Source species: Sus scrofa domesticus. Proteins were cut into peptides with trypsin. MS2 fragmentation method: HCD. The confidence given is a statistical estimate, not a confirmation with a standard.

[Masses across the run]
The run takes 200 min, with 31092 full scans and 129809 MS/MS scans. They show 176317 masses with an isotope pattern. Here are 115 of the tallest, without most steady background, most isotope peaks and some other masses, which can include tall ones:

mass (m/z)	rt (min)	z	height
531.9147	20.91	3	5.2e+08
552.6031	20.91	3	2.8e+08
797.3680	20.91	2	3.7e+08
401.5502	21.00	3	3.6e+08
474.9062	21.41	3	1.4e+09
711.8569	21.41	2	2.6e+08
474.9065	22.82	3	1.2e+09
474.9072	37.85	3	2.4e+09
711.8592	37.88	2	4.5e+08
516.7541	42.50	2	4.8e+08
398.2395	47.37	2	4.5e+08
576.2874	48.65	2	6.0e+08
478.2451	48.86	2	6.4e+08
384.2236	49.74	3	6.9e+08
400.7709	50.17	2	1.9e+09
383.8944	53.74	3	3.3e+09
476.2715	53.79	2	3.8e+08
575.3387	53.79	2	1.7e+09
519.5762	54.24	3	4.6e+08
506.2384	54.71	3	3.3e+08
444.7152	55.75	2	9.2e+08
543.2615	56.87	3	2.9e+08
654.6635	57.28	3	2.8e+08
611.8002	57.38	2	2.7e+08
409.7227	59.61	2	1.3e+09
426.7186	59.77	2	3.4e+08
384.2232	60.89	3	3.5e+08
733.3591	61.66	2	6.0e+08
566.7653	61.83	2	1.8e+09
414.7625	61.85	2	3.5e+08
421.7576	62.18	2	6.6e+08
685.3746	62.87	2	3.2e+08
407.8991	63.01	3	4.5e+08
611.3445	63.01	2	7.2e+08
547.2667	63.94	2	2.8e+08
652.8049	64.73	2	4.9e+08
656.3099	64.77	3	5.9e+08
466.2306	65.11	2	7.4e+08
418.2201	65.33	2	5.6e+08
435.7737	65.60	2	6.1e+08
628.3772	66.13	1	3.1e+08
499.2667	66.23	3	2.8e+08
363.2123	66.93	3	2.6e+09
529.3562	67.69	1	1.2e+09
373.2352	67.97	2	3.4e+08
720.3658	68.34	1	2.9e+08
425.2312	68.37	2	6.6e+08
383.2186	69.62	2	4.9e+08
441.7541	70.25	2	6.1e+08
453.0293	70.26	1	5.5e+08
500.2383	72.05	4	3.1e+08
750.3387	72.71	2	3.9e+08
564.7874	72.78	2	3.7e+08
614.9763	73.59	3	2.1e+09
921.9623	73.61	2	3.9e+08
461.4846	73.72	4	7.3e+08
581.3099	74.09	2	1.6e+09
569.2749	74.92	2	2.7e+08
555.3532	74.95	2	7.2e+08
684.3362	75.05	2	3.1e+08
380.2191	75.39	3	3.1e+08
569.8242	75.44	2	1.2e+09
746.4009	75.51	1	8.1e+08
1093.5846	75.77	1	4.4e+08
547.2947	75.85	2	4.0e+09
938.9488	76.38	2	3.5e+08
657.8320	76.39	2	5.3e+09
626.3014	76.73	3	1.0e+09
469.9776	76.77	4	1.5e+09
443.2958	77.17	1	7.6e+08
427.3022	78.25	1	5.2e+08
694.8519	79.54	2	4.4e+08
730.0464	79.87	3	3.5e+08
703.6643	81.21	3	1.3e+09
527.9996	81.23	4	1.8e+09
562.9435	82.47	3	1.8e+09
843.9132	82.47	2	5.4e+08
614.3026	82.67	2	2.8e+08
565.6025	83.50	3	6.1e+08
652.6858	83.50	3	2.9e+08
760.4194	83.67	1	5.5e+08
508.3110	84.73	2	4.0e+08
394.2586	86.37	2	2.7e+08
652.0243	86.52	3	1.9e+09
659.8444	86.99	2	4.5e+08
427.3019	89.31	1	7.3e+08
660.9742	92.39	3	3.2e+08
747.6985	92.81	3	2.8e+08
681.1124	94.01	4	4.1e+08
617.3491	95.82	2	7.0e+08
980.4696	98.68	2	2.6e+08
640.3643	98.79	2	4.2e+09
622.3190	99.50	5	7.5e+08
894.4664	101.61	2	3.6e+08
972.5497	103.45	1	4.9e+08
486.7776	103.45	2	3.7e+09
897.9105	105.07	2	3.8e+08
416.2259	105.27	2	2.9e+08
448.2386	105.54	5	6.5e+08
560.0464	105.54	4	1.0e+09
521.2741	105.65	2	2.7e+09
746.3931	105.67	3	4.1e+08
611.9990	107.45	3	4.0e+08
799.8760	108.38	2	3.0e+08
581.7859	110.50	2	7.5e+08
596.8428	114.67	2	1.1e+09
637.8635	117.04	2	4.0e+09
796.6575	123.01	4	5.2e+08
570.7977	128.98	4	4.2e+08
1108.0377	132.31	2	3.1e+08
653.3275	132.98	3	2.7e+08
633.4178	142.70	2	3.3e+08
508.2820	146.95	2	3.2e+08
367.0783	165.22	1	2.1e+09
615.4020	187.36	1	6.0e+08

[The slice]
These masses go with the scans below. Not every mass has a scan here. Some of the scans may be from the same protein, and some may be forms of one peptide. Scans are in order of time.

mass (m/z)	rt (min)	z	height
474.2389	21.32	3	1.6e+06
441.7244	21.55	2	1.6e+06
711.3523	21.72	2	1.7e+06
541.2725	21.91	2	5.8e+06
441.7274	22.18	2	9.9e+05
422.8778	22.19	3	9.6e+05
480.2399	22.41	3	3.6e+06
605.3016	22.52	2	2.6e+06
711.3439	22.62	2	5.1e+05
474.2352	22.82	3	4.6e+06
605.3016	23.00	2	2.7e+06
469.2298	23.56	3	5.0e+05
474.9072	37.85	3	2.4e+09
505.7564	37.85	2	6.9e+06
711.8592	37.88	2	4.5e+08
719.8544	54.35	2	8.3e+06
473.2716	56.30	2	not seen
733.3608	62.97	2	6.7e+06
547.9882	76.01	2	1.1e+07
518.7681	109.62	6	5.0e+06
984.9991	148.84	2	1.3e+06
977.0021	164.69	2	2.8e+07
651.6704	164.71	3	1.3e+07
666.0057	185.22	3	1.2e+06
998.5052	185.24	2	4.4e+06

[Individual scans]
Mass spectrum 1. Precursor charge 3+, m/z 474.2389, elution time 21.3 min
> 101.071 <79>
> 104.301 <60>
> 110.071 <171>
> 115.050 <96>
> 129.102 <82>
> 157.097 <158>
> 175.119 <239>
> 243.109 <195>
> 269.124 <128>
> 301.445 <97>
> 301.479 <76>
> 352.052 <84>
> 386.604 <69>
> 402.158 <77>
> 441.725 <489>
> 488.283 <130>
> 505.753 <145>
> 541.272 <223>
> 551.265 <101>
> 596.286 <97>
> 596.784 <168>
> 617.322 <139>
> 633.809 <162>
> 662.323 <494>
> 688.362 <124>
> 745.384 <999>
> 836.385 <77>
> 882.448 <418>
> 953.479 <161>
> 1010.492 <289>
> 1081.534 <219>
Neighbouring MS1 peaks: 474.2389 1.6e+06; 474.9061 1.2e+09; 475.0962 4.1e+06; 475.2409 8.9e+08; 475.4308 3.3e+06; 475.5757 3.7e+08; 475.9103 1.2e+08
Fragment assignments:
mz,ion
175.119,y1
488.283,y4
617.322,y5
688.362,y6
745.384,y7
882.448,y8
441.725,y8++
953.479,y9
1010.492,y10
505.753,y10++
101.071,a1
110.071,imm(H)
Peptide: QGQPGAHGAEALER - probable, 90%

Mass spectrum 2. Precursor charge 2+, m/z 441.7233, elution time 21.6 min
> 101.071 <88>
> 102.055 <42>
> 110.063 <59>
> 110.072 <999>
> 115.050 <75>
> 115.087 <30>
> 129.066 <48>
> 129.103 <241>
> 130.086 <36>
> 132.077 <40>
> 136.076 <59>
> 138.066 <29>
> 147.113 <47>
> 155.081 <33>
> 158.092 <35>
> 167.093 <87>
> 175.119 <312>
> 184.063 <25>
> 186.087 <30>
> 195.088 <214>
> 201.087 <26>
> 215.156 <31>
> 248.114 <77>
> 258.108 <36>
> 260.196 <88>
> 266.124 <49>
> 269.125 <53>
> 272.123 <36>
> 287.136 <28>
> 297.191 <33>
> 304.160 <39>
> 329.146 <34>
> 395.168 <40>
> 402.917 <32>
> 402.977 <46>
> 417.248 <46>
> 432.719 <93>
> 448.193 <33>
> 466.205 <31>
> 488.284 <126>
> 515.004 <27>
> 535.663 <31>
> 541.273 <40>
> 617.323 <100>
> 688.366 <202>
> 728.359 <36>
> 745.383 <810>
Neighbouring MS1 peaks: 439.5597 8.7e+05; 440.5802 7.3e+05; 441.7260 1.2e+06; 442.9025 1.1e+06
Against scan 1, the neutral mass is about 538.26 Da lighter. Recurring here: scan 1's y1, y4, y5, y6 and y7.
Fragment assignments:
mz,ion
175.119,y1
304.160,y2
417.248,y3
488.284,y4
617.323,y5
688.366,y6
745.383,y7
195.088,b2
266.124,b3
395.168,b4
466.205,b5
158.092,y1-NH3
287.136,y2-NH3
728.359,y7-NH3
248.114,b3-H2O
448.193,b5-H2O
167.093,a2
432.719,p-H2O++
101.071,GA-CO internal
129.066,GA internal
201.087,AE internal
258.108,GAE internal
272.123,AEA internal
329.146,GAEA internal
102.055,imm(E)
110.072,imm(H)
Peptide: HGAEALER - confident, 99%

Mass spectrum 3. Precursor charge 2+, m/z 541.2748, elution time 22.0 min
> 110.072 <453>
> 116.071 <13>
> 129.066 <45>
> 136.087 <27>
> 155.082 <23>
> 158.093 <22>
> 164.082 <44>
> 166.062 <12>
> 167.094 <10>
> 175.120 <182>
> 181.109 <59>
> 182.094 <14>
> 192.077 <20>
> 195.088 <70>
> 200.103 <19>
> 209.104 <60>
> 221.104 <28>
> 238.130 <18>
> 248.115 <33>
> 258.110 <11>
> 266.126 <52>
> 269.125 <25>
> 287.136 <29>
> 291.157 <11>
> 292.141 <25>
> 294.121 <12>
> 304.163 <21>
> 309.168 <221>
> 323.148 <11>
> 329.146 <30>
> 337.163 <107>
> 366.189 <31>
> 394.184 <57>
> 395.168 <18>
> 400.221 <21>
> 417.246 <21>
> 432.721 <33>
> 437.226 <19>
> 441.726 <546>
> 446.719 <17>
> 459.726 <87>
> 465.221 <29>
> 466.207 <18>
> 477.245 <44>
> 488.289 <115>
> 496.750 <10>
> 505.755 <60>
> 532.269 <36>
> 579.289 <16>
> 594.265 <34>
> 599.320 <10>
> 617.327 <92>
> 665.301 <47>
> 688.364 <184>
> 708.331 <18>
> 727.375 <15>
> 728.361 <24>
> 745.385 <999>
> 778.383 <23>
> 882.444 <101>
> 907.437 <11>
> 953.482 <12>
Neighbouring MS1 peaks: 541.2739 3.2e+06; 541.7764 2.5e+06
Compared with scan 2, the neutral mass is about 199.10 Da heavier. Shared peaks include that scan's y1, y2, y3, y5, y6 and y7. Moved by the same mass: that scan's b2 to 394.184 (b5 here), b3 to 465.221 (b6 here), b4 to 594.265 (b7 here), b5 to 665.301 (b8 here).
Fragment assignments:
mz,ion
175.120,y1
304.163,y2
417.246,y3
617.327,y5
309.168,y5++
688.364,y6
745.385,y7
882.444,y8
441.726,y8++
953.482,y9
477.245,y9++
505.755,y10++
129.066,b2
200.103,b3
337.163,b4
394.184,b5
465.221,b6
594.265,b7
665.301,b8
778.383,b9
907.437,b10
158.093,y1-NH3
287.136,y2-NH3
400.221,y3-NH3
599.320,y5-H2O
727.375,y7-H2O
728.361,y7-NH3
432.721,y8-H2O++
496.750,y10-H2O++
182.094,b3-H2O
366.189,a5
437.226,a6
532.269,p-H2O++
167.094,HG-CO internal
181.109,AH-CO internal
195.088,HG internal
209.104,AH internal
258.110,GAE internal
266.126,GAH internal
323.148,GAHG internal
329.146,GAEA internal
395.168,HGAE internal
110.072,imm(H)
Peptide: AGAHGAEALER - confident, 99%

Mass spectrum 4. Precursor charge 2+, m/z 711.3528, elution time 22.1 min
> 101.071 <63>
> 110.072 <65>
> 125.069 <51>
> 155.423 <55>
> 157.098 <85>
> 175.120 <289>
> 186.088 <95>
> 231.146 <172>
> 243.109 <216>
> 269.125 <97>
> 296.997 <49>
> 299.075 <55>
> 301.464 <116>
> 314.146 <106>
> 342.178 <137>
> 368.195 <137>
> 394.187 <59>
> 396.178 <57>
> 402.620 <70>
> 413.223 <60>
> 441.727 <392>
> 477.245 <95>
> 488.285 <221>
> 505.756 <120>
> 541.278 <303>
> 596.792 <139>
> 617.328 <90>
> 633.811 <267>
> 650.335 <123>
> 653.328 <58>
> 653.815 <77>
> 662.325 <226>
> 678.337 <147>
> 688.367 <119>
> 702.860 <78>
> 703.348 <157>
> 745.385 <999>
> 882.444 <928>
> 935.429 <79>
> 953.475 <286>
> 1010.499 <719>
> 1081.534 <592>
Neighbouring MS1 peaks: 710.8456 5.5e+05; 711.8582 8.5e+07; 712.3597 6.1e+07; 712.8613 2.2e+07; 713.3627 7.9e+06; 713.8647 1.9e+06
Fragment assignments:
mz,ion
175.120,y1
488.285,y4
617.328,y5
688.367,y6
745.385,y7
882.444,y8
441.727,y8++
953.475,y9
477.245,y9++
1010.499,y10
505.756,y10++
186.088,b2
314.146,b3
101.071,a1
110.072,imm(H)
Peptide: QGQPGAHGAEALER with an M+1 precursor - confident, 99%

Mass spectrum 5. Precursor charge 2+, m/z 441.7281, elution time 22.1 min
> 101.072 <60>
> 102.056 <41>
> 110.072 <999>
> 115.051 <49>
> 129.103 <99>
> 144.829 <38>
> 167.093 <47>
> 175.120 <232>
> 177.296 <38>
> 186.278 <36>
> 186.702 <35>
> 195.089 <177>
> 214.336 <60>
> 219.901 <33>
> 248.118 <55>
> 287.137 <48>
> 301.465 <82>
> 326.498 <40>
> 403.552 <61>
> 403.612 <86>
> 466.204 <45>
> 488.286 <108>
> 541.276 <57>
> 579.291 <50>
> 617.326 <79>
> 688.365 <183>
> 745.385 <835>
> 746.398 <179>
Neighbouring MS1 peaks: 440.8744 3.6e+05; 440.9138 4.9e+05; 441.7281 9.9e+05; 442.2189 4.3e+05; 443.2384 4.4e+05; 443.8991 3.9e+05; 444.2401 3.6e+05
Same precursor as scan 2. The peaks in common include scan 2's b2, b5, y1, y4, y5, y6 and y7.
Fragment assignments:
mz,ion
175.120,y1
488.286,y4
617.326,y5
688.365,y6
745.385,y7
195.089,b2
466.204,b5
579.291,b6
287.137,y2-NH3
248.118,b3-H2O
167.093,a2
102.056,imm(E)
110.072,imm(H)
Peptide: HGAEALER - probable, 90%

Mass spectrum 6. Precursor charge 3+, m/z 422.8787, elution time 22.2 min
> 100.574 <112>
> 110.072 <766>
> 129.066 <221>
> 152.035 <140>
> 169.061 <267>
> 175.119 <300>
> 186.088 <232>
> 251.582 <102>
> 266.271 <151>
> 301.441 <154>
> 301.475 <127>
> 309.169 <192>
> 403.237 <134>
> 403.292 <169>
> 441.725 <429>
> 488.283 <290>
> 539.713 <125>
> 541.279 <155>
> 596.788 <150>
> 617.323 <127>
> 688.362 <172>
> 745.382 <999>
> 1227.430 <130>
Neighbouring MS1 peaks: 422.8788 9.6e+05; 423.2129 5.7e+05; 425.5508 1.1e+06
Relative to scan 3, the neutral mass is about 185.08 Da heavier. Recurring here: that scan's y1, y5, y5++, y6, y7 and y8++.
Fragment assignments:
mz,ion
175.119,y1
488.283,y4
617.323,y5
309.169,y5++
688.362,y6
745.382,y7
441.725,y8++
186.088,b2
596.788,y12-NH3++
169.061,b2-NH3
129.066,AG internal
110.072,imm(H)
Peptide: GQAGAHGAEALER - confident, 99%

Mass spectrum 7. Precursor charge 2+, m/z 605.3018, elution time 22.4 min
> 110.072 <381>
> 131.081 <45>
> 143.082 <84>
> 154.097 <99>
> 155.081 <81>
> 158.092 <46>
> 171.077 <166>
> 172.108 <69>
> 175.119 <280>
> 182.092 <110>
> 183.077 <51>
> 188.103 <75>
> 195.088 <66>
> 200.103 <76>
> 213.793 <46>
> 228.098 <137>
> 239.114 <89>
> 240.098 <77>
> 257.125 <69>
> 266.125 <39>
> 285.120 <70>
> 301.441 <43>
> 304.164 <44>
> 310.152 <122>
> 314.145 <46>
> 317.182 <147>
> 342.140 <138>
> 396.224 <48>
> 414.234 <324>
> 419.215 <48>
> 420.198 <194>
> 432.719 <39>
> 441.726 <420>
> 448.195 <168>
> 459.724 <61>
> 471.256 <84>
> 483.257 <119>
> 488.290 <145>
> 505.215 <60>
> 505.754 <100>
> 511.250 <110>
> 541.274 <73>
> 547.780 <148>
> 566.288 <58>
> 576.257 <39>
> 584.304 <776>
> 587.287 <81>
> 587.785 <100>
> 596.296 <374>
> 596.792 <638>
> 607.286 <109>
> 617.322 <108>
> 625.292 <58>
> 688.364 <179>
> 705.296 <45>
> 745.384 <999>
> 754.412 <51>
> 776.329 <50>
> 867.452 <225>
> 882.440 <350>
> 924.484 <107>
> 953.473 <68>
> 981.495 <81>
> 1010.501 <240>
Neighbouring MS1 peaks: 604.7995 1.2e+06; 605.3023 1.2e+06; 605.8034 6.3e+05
Against scan 6, this peptide measures about 57.03 Da lighter. Shared peaks include scan 6's y1, y4, y5, y6, y7 and y8++.
Fragment assignments:
mz,ion
175.119,y1
304.164,y2
488.290,y4
617.322,y5
688.364,y6
745.384,y7
882.440,y8
441.726,y8++
953.473,y9
1010.501,y10
505.754,y10++
541.274,y11++
200.103,b2
257.125,b3
158.092,y1-NH3
471.256,y4-NH3
432.719,y8-H2O++
182.092,b2-H2O
183.077,b2-NH3
239.114,b3-H2O
240.098,b3-NH3
310.152,b4-H2O
448.195,b5-NH3
505.215,b6-NH3
576.257,b7-NH3
705.296,b8-NH3
776.329,b9-NH3
172.108,a2
596.296,p-H2O++
596.792,p-NH3++
195.088,HG internal
266.125,GAH internal
110.072,imm(H)
Peptide: QAGAHGAEALER - confident, 99%

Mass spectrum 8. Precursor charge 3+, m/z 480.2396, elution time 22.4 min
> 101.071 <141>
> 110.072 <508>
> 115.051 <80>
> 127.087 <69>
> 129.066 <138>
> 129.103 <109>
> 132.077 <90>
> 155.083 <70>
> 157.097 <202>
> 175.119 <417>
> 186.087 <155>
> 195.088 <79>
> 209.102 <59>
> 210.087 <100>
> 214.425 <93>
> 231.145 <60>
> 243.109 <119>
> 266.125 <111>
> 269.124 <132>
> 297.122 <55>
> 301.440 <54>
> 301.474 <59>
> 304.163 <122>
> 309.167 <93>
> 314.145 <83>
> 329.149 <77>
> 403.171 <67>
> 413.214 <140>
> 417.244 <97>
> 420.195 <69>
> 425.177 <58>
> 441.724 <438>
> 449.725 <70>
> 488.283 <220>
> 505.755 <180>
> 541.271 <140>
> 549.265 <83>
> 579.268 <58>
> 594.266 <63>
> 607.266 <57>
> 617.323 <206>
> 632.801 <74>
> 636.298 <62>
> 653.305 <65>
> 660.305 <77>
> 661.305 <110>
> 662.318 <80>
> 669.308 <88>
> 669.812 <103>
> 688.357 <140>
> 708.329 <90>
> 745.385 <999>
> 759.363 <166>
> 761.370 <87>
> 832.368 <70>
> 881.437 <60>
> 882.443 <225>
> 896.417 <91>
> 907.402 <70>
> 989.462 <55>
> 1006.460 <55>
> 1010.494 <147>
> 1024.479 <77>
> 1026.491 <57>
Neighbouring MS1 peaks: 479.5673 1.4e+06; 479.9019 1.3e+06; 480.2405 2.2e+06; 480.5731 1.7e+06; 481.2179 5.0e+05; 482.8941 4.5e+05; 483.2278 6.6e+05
Fragment assignments: none made
Peptide: none found

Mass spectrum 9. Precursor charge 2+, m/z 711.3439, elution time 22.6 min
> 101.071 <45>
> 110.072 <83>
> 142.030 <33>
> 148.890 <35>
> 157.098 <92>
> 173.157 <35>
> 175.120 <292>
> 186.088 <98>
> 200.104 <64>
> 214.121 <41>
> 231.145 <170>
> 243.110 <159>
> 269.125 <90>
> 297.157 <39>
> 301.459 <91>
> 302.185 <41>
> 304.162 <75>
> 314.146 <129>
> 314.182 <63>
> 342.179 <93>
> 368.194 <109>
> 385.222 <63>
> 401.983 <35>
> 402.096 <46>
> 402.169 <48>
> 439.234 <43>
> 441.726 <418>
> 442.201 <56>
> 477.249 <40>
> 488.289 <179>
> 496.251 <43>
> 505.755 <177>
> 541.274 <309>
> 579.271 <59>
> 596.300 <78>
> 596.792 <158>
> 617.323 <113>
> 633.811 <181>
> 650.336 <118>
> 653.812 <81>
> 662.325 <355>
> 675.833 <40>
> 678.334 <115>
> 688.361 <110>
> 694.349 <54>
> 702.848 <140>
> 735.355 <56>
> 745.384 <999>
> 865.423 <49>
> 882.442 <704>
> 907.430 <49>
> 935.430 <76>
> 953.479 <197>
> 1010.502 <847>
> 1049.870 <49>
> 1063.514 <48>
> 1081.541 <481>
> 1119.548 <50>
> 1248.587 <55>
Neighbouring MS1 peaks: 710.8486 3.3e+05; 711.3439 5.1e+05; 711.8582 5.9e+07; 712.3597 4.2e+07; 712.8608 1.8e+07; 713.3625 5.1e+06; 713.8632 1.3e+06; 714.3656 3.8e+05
Fragment assignments:
mz,ion
175.120,y1
304.162,y2
488.289,y4
617.323,y5
688.361,y6
745.384,y7
882.442,y8
441.726,y8++
953.479,y9
477.249,y9++
1010.502,y10
505.755,y10++
186.088,b2
314.146,b3
865.423,y8-NH3
101.071,a1
110.072,imm(H)
Peptide: QGQPGAHGAEALER with an M+1 precursor - probable, 85%

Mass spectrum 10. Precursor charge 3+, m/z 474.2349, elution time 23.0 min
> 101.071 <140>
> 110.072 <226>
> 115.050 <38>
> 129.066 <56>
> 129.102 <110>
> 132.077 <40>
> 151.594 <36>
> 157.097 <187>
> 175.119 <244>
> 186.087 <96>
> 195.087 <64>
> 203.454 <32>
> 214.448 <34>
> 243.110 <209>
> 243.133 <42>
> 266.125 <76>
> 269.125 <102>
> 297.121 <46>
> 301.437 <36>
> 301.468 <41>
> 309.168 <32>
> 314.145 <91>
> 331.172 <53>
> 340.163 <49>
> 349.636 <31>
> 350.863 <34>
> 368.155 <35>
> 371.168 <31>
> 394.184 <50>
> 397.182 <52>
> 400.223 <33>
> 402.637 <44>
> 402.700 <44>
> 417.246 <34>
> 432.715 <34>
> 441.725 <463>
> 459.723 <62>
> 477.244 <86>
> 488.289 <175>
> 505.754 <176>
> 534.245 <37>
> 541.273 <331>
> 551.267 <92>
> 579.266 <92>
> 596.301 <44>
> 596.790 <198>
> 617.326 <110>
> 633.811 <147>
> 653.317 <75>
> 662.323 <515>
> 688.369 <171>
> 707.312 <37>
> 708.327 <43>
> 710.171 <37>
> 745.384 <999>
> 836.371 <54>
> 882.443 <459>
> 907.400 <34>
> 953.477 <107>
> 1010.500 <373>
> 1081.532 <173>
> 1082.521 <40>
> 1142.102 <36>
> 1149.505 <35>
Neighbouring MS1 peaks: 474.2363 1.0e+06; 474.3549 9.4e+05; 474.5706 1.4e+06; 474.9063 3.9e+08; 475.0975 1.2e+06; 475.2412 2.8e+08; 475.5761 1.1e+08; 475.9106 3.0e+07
The same precursor as scan 1, but 2 min later. Recurring here: scan 1's y5, y6, y7, y8, y8++, y9, y10 and y10++.
Fragment assignments:
mz,ion
175.119,y1
417.246,y3
617.326,y5
309.168,y5++
688.369,y6
745.384,y7
882.443,y8
441.725,y8++
953.477,y9
477.244,y9++
1010.500,y10
505.754,y10++
186.087,b2
314.145,b3
400.223,y3-NH3
432.715,y8-H2O++
297.121,b3-NH3
101.071,a1
129.066,GA internal
195.087,HG internal
243.133,LE internal
266.125,GAH internal
340.163,GQPG internal
110.072,imm(H)
Peptide: QGQPGAHGAEALER - confident, 99%

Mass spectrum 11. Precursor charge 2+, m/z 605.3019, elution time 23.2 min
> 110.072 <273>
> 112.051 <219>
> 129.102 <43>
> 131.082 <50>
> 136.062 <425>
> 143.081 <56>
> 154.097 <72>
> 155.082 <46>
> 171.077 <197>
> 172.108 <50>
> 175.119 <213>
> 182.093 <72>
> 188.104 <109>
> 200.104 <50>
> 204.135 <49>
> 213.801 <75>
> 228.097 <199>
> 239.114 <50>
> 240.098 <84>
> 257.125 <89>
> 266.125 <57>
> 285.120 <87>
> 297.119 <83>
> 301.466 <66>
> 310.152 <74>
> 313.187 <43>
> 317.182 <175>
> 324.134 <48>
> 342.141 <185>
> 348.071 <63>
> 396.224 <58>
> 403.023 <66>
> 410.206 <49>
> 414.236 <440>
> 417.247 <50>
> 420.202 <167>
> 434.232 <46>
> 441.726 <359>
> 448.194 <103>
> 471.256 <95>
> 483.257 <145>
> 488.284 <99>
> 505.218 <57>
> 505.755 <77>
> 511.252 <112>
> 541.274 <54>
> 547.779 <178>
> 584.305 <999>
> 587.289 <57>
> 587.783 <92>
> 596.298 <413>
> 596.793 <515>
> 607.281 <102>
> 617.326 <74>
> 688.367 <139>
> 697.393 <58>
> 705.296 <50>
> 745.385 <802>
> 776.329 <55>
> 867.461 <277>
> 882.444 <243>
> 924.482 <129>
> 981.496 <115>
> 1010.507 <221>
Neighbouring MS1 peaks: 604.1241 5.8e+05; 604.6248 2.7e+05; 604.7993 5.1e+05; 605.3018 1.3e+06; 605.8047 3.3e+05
Same precursor as scan 7. Shared peaks include scan 7's y5, y6, y7, y8, y8++, y10, y10++ and y11++.
Fragment assignments:
mz,ion
175.119,y1
417.247,y3
488.284,y4
617.326,y5
688.367,y6
745.385,y7
882.444,y8
441.726,y8++
1010.507,y10
505.755,y10++
541.274,y11++
200.104,b2
257.125,b3
471.256,y4-NH3
182.093,b2-H2O
239.114,b3-H2O
240.098,b3-NH3
310.152,b4-H2O
448.194,b5-NH3
505.218,b6-NH3
705.296,b8-NH3
776.329,b9-NH3
172.108,a2
596.298,p-H2O++
596.793,p-NH3++
266.125,GAH internal
110.072,imm(H)
Peptide: QAGAHGAEALER - confident, 99%

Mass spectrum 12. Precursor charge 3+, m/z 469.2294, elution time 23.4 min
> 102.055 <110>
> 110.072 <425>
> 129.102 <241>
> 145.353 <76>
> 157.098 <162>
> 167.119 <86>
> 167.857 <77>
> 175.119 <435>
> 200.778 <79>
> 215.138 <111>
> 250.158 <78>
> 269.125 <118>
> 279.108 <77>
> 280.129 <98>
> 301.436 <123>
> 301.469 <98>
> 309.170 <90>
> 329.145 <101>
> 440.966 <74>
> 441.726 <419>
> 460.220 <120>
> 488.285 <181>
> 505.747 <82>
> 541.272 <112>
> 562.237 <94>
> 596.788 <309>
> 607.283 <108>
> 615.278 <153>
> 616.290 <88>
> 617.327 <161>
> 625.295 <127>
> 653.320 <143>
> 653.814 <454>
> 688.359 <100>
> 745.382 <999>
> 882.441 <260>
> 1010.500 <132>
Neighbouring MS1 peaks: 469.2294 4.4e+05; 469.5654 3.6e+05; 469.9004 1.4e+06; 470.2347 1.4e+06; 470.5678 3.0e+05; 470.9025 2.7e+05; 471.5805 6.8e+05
Relative to scan 6, the neutral mass is about 139.05 Da heavier. The peaks in common include that scan's y1, y4, y5, y5++, y6, y7 and y8++.
Fragment assignments:
mz,ion
175.119,y1
488.285,y4
617.327,y5
309.170,y5++
688.359,y6
745.382,y7
882.441,y8
441.726,y8++
1010.500,y10
505.747,y10++
541.272,y11++
596.788,y12++
625.295,y13++
653.814,y14++
157.098,b2
616.290,b14++
607.283,b14-H2O++
129.102,a2
329.145,GAEA internal
102.055,imm(E)
110.072,imm(H)
Peptide: VGGQ[Ammonia-loss]AGAHGAEALER - likely, 75%

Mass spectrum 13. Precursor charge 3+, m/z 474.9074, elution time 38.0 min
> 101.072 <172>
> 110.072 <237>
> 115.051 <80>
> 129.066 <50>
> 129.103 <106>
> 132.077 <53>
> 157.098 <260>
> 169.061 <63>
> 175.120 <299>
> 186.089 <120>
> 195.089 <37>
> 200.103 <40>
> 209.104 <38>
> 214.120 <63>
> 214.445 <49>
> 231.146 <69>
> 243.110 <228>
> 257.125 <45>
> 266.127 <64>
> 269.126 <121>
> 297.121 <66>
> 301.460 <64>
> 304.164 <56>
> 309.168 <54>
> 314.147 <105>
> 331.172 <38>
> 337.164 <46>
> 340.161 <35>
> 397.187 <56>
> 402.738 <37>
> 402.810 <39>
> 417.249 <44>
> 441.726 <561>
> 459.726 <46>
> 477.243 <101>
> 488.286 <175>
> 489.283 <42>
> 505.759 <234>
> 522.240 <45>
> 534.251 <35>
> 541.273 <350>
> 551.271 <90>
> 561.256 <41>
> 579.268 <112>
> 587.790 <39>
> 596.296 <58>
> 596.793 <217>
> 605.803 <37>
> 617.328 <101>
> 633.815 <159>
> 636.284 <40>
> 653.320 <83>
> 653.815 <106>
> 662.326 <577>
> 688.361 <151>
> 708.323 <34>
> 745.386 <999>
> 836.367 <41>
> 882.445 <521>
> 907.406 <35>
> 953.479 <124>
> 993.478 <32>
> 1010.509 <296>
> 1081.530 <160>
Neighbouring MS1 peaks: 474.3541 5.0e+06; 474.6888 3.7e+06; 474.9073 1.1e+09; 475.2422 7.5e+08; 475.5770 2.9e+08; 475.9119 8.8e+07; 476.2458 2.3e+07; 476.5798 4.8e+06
Relative to scan 6, the neutral mass is about 156.09 Da heavier. Recurring here: scan 6's y1, y4, y5, y5++, y6, y7 and y8++.
Fragment assignments:
mz,ion
175.120,y1
304.164,y2
417.249,y3
488.286,y4
617.328,y5
309.168,y5++
688.361,y6
745.386,y7
882.445,y8
441.726,y8++
953.479,y9
477.243,y9++
1010.509,y10
505.759,y10++
1081.530,y11
633.815,y13++
662.326,y14++
157.098,b2
214.120,b3
541.273,b7
993.478,y10-NH3
596.296,y12-H2O++
596.793,y12-NH3++
653.320,y14-H2O++
653.815,y14-NH3++
551.271,b13-H2O++
129.103,a2
115.051,GG internal
129.066,AG internal
186.089,GQ internal
195.089,HG internal
200.103,QA internal
209.104,AH internal
243.110,GGQ internal
257.125,GQA internal
266.127,GAH internal
314.147,GGQA internal
337.164,AGAH internal
101.072,imm(Q)
110.072,imm(H)
Peptide: VGGQAGAHGAEALER - confident, 99%

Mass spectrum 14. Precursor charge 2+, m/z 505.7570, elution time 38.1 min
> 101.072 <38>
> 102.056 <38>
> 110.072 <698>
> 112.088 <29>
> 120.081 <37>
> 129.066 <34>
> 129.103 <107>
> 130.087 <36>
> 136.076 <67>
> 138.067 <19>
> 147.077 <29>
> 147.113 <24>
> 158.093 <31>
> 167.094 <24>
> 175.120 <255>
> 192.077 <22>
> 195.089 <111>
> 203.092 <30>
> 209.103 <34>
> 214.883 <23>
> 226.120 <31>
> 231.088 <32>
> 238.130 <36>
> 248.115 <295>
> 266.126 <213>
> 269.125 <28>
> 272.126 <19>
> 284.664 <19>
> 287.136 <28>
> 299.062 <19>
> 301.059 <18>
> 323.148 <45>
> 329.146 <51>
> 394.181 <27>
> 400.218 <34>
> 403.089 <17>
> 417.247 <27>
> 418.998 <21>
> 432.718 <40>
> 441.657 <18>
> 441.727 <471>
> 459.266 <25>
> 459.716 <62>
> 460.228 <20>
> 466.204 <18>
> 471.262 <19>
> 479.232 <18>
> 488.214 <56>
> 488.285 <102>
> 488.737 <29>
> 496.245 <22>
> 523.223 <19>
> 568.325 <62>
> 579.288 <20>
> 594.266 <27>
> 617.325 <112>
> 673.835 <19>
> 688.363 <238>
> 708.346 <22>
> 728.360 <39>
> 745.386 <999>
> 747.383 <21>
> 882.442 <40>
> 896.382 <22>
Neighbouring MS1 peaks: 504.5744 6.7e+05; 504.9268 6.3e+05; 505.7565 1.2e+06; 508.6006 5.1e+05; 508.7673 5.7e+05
Against scan 3, the neutral mass is about 71.04 Da lighter. Recurring here: that scan's y1, y3, y5, y6, y7, y8 and y8++. Shifted by that mass: that scan's b3 to 129.066 (b2 here), b4 to 266.126 (b3 here), b5 to 323.148 (b4 here), b6 to 394.181 (b5 here), b7 to 523.223 (b6 here).
Fragment assignments:
mz,ion
175.120,y1
417.247,y3
488.285,y4
617.325,y5
688.363,y6
745.386,y7
882.442,y8
441.727,y8++
129.066,b2
266.126,b3
323.148,b4
394.181,b5
523.223,b6
594.266,b7
158.093,y1-NH3
287.136,y2-NH3
400.218,y3-NH3
471.262,y4-NH3
728.360,y7-NH3
432.718,y8-H2O++
248.115,b3-H2O
101.072,a2
238.130,a3
167.094,HG-CO internal
195.089,HG internal
209.103,AH internal
272.126,AEA internal
329.146,GAEA internal
102.056,imm(E)
110.072,imm(H)
112.088,imm(R-NH3)
Peptide: GAHGAEALER - confident, 99%

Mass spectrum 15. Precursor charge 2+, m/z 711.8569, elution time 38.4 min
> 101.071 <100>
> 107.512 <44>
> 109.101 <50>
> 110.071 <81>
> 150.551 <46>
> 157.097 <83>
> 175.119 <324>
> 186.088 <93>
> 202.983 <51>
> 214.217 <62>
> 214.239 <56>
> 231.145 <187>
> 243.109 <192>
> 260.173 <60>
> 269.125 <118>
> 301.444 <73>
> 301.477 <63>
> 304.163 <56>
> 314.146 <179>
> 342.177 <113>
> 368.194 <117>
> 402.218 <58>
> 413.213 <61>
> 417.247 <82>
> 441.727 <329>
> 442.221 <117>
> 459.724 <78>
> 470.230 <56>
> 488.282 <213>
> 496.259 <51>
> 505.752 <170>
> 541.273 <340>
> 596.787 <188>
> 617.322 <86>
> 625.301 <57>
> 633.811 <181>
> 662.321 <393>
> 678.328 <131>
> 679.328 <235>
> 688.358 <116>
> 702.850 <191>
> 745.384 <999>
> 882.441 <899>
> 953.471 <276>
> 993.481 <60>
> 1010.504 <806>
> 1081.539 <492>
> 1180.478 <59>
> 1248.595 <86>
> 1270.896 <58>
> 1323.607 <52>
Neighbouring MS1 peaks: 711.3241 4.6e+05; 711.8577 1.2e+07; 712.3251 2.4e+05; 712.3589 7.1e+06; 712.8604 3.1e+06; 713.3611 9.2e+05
The same neutral mass as scan 13, in a different charge state and at about the same time. Recurring here: that scan's y8, y8++, y9, y10, y10++, y11, y13++ and y14++.
Fragment assignments:
mz,ion
175.119,y1
304.163,y2
417.247,y3
488.282,y4
617.322,y5
688.358,y6
745.384,y7
882.441,y8
441.727,y8++
953.471,y9
1010.504,y10
505.752,y10++
1081.539,y11
633.811,y13++
662.321,y14++
157.097,b2
342.177,b4
413.213,b5
470.230,b6
541.273,b7
678.328,b8
1248.595,b14
993.481,y10-NH3
596.787,y12-NH3++
625.301,y13-NH3++
702.850,p-H2O++
186.088,GQ internal
243.109,GGQ internal
314.146,GGQA internal
101.071,imm(Q)
110.071,imm(H)
Peptide: VGGQAGAHGAEALER - confident, 99%

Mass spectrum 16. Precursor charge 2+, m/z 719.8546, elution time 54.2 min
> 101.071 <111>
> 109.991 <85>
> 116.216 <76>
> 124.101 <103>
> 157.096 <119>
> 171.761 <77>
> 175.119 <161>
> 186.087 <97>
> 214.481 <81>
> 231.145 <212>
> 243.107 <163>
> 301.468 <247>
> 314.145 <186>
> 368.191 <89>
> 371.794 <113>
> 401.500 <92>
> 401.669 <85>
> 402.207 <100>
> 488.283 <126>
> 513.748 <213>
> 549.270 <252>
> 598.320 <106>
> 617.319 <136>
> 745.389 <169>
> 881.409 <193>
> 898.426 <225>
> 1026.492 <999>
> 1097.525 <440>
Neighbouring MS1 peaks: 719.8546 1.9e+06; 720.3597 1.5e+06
Compared with scan 13, the neutral mass is about 15.99 Da heavier. The peaks in common include scan 13's b2, y1, y4, y5 and y7. Moved by the same mass, divided by the ion's charge: scan 13's y8 to 898.426, y10 to 1026.492, y10++ to 513.748, y11 to 1097.525.
Fragment assignments:
mz,ion
175.119,y1
488.283,y4
617.319,y5
745.389,y7
898.426,y8
1026.492,y10
513.748,y10++
1097.525,y11
549.270,y11++
157.096,b2
881.409,y8-NH3
186.087,GQ internal
243.107,GGQ internal
314.145,GGQA internal
101.071,imm(Q)
Peptide: VGGQAGAH[Oxidation]GAEALER - probable, 90%

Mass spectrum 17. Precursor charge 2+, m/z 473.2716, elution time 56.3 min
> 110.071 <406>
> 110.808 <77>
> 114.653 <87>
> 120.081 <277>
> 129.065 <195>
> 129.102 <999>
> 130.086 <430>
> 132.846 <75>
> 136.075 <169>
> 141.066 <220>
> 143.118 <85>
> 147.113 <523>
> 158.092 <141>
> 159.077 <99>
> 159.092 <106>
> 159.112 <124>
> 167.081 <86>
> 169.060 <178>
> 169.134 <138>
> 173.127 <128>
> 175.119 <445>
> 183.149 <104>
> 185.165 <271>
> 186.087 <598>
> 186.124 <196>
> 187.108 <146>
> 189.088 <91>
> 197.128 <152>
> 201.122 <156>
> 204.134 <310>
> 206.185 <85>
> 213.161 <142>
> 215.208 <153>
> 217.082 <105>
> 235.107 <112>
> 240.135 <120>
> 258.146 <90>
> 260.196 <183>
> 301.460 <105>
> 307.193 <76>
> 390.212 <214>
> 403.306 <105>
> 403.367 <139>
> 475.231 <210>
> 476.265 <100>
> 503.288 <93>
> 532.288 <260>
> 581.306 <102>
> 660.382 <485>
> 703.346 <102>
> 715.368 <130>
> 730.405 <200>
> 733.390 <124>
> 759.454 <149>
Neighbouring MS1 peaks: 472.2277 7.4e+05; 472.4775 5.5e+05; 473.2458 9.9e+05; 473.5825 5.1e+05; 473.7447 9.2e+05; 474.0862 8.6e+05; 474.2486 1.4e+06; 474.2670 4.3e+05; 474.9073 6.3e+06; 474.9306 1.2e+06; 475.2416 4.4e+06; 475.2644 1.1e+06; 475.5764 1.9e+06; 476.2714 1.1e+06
Fragment assignments:
mz,ion
147.113,y1
204.134,y2
390.212,y3
532.288,y5
660.382,y6
759.454,y7
186.087,b2
129.102,y1-H2O
130.086,y1-NH3
186.124,y2-H2O
187.108,y2-NH3
169.060,b2-NH3
158.092,a2
159.092,imm(W)
Peptide: ANVKAAWGK with an M+1 precursor - confident, 99%

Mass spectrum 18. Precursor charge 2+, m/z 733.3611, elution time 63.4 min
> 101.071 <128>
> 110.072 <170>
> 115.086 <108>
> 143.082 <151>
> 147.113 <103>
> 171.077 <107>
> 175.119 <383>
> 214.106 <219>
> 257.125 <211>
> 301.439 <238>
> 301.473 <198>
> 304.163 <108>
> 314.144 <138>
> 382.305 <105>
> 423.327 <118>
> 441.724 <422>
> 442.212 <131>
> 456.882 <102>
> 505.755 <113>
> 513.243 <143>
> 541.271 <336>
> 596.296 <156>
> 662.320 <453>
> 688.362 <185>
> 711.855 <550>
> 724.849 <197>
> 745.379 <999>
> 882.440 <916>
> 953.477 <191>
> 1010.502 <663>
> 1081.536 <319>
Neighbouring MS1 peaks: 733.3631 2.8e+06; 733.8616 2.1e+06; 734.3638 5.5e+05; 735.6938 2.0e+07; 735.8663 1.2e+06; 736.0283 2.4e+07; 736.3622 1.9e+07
Against scan 13, the neutral mass is about 43.01 Da heavier. Recurring here: that scan's y7, y8, y8++, y9, y10, y10++, y11 and y14++. Shifted by that mass: scan 13's b3 to 257.125.
Fragment assignments:
mz,ion
175.119,y1
304.163,y2
688.362,y6
745.379,y7
882.440,y8
441.724,y8++
953.477,y9
1010.502,y10
505.755,y10++
1081.536,y11
541.271,y11++
662.320,y14++
143.082,b1
257.125,b3
513.243,b6
596.296,y12-H2O++
115.086,a1
724.849,p-NH3++
314.144,GGQA internal
101.071,imm(Q)
110.072,imm(H)
Peptide: [Carbamyl]-VGGQAGAHGAEALER - probable, 90%

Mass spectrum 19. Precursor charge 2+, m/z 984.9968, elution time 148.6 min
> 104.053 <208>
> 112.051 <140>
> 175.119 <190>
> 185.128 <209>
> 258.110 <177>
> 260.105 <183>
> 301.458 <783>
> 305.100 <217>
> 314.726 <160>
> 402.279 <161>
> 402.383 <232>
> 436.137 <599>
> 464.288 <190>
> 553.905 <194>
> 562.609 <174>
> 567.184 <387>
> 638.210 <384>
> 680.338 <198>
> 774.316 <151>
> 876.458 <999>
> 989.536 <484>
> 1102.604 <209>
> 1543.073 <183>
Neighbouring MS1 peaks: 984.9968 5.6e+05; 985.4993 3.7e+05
Fragment assignments:
mz,ion
175.119,y1
680.338,y6
876.458,y8
989.536,y9
185.128,b2
258.110,GAE internal
104.053,imm(M)
Peptide: LAMQEFM[Oxidation]ILPVGAETFR - likely, 80%; LAM[Oxidation]QEFMILPVGAETFR - unlikely, 10%

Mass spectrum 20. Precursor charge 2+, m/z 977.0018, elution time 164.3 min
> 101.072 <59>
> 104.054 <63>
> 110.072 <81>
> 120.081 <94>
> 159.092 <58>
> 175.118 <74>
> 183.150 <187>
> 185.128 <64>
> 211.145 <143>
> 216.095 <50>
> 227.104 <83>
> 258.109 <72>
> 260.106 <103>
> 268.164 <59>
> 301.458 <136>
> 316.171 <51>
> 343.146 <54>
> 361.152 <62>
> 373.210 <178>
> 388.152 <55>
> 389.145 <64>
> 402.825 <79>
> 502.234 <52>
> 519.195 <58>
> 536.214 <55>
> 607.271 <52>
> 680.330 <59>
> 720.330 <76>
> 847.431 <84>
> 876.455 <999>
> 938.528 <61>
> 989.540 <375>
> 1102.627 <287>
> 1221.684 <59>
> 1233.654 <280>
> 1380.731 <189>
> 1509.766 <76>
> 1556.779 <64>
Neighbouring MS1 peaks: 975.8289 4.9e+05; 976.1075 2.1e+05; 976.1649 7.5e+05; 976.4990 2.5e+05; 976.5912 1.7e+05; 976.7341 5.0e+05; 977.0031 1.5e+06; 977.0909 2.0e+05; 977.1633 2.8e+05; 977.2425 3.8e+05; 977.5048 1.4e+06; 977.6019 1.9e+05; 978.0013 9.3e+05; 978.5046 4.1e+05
Fragment assignments:
mz,ion
175.118,y1
680.330,y6
876.455,y8
989.540,y9
1102.627,y10
1233.654,y11
1380.731,y12
1509.766,y13
185.128,b2
316.171,b3
720.330,b6
183.150,LP-CO internal
211.145,LP internal
258.109,QE internal
260.106,MQ internal
389.145,MQE internal
536.214,MQEF internal
101.072,imm(Q)
104.054,imm(M)
120.081,imm(F)
Peptide: LAMQEFMILPVGAETFR - confident, 99%

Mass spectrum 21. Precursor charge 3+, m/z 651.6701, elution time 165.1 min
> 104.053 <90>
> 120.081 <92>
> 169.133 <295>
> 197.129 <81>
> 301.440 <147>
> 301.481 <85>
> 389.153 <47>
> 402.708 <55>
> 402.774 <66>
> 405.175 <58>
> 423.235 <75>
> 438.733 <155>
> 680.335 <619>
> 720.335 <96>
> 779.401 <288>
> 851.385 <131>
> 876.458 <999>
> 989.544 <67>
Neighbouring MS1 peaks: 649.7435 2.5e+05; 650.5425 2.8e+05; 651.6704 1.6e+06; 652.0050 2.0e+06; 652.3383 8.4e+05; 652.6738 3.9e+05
The same neutral mass as scan 20, at another charge. Recurring here: that scan's b6, y6, y8 and y9.
Fragment assignments:
mz,ion
423.235,y3
680.335,y6
779.401,y7
876.458,y8
438.733,y8++
989.544,y9
720.335,b6
851.385,b7
169.133,PV-CO internal
197.129,PV internal
405.175,QEF internal
104.053,imm(M)
120.081,imm(F)
Peptide: LAMQEFMILPVGAETFR - probable, 90%

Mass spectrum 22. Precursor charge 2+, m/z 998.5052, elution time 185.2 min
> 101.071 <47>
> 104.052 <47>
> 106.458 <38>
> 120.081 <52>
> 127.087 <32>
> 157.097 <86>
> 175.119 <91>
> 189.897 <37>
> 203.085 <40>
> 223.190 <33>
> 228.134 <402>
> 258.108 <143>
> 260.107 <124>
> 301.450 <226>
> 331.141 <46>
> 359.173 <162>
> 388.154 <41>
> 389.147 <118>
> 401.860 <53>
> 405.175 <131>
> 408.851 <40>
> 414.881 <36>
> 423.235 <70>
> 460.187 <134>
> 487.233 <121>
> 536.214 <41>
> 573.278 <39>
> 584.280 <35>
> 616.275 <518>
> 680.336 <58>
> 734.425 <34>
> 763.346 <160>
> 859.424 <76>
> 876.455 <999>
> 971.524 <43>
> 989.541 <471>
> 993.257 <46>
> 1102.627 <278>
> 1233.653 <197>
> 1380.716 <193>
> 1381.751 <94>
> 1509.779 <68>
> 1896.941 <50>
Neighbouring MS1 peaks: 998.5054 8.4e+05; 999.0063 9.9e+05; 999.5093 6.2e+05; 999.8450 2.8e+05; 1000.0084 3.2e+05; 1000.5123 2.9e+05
Relative to scan 20, the neutral mass is about 43.01 Da heavier. Recurring here: scan 20's y1, y6, y8, y9, y10 and y13. Shifted by that mass: that scan's b2 to 228.134, b3 to 359.173, b6 to 763.346.
Fragment assignments:
mz,ion
175.119,y1
423.235,y3
680.336,y6
876.455,y8
989.541,y9
1102.627,y10
1509.779,y13
157.097,b1
228.134,b2
359.173,b3
487.233,b4
616.275,b5
763.346,b6
859.424,y8-NH3
971.524,y9-H2O
203.085,AM internal
258.108,QE internal
260.107,MQ internal
331.141,AMQ internal
389.147,MQE internal
405.175,QEF internal
460.187,AMQE internal
536.214,MQEF internal
101.071,imm(Q)
104.052,imm(M)
120.081,imm(F)
Peptide: [Carbamyl]-LAMQEFMILPVGAETFR - probable, 90%

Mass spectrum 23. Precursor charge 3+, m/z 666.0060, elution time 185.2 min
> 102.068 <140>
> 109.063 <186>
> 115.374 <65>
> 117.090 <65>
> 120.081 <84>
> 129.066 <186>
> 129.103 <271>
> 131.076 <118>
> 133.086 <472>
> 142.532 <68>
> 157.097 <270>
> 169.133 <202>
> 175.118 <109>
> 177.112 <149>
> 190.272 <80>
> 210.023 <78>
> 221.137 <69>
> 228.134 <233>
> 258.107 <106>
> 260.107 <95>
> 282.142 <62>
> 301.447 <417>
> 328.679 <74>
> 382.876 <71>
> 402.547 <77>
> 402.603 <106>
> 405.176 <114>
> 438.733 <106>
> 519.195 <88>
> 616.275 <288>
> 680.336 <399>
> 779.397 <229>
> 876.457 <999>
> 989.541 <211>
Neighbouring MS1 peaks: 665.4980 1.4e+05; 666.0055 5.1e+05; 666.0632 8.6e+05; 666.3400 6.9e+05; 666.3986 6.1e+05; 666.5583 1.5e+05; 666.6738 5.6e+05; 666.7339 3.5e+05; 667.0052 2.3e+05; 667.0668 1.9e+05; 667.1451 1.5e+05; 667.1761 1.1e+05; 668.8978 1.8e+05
Same neutral mass as scan 22, at another charge and at about the same time. Recurring here: that scan's b1, b2, b5, y1, y6, y8 and y9.
Fragment assignments:
mz,ion
175.118,y1
680.336,y6
779.397,y7
876.457,y8
438.733,y8++
989.541,y9
157.097,b1
228.134,b2
616.275,b5
129.103,a1
129.066,GA internal
258.107,QE internal
260.107,MQ internal
405.176,QEF internal
120.081,imm(F)
Peptide: [Carbamyl]-LAMQEFMILPVGAETFR - probable, 85%

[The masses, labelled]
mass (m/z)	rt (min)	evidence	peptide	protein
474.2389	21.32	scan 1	QGQPGAHGAEALER	a variant or close relative of HBA
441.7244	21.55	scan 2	HGAEALER	HBA (or a close relative)
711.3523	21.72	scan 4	QGQPGAHGAEALER with an M+1 precursor	a variant or close relative of HBA
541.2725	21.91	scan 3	AGAHGAEALER	HBA (or a close relative)
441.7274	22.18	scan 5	HGAEALER	HBA (or a close relative)
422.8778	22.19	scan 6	GQAGAHGAEALER	HBA (or a close relative)
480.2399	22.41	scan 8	no label	-
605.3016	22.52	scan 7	QAGAHGAEALER	HBA (or a close relative)
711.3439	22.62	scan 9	QGQPGAHGAEALER with an M+1 precursor	a variant or close relative of HBA
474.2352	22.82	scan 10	QGQPGAHGAEALER	a variant or close relative of HBA
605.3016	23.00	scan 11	QAGAHGAEALER	HBA (or a close relative)
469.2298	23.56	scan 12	VGGQ[Ammonia-loss]AGAHGAEALER (uncertain)	HBA (or a close relative), if the peptide is right
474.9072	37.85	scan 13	VGGQAGAHGAEALER	HBA (or a close relative)
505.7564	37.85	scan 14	GAHGAEALER	HBA (or a close relative)
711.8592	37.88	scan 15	VGGQAGAHGAEALER	HBA (or a close relative)
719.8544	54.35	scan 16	VGGQAGAH[Oxidation]GAEALER	HBA (or a close relative)
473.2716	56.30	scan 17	ANVKAAWGK with an M+1 precursor	HBA (or a close relative)
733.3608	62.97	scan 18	[Carbamyl]-VGGQAGAHGAEALER	HBA (or a close relative)
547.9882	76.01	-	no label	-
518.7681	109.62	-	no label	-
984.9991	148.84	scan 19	LAMQEFM[Oxidation]ILPVGAETFR (site uncertain)	ENO1
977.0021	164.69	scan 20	LAMQEFMILPVGAETFR	ENO1
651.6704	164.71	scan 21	LAMQEFMILPVGAETFR	ENO1
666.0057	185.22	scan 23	[Carbamyl]-LAMQEFMILPVGAETFR	ENO1
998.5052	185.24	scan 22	[Carbamyl]-LAMQEFMILPVGAETFR	ENO1

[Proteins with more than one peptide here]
- Scans 1, 2, 3, 4, 5, 6, 7, 9, 10, 11, 13, 14, 15, 16, 17 and 18: 8 peptides of Hemoglobin subunit alpha (HBA, P01965) or of its close relatives. Scan 12 may belong here too.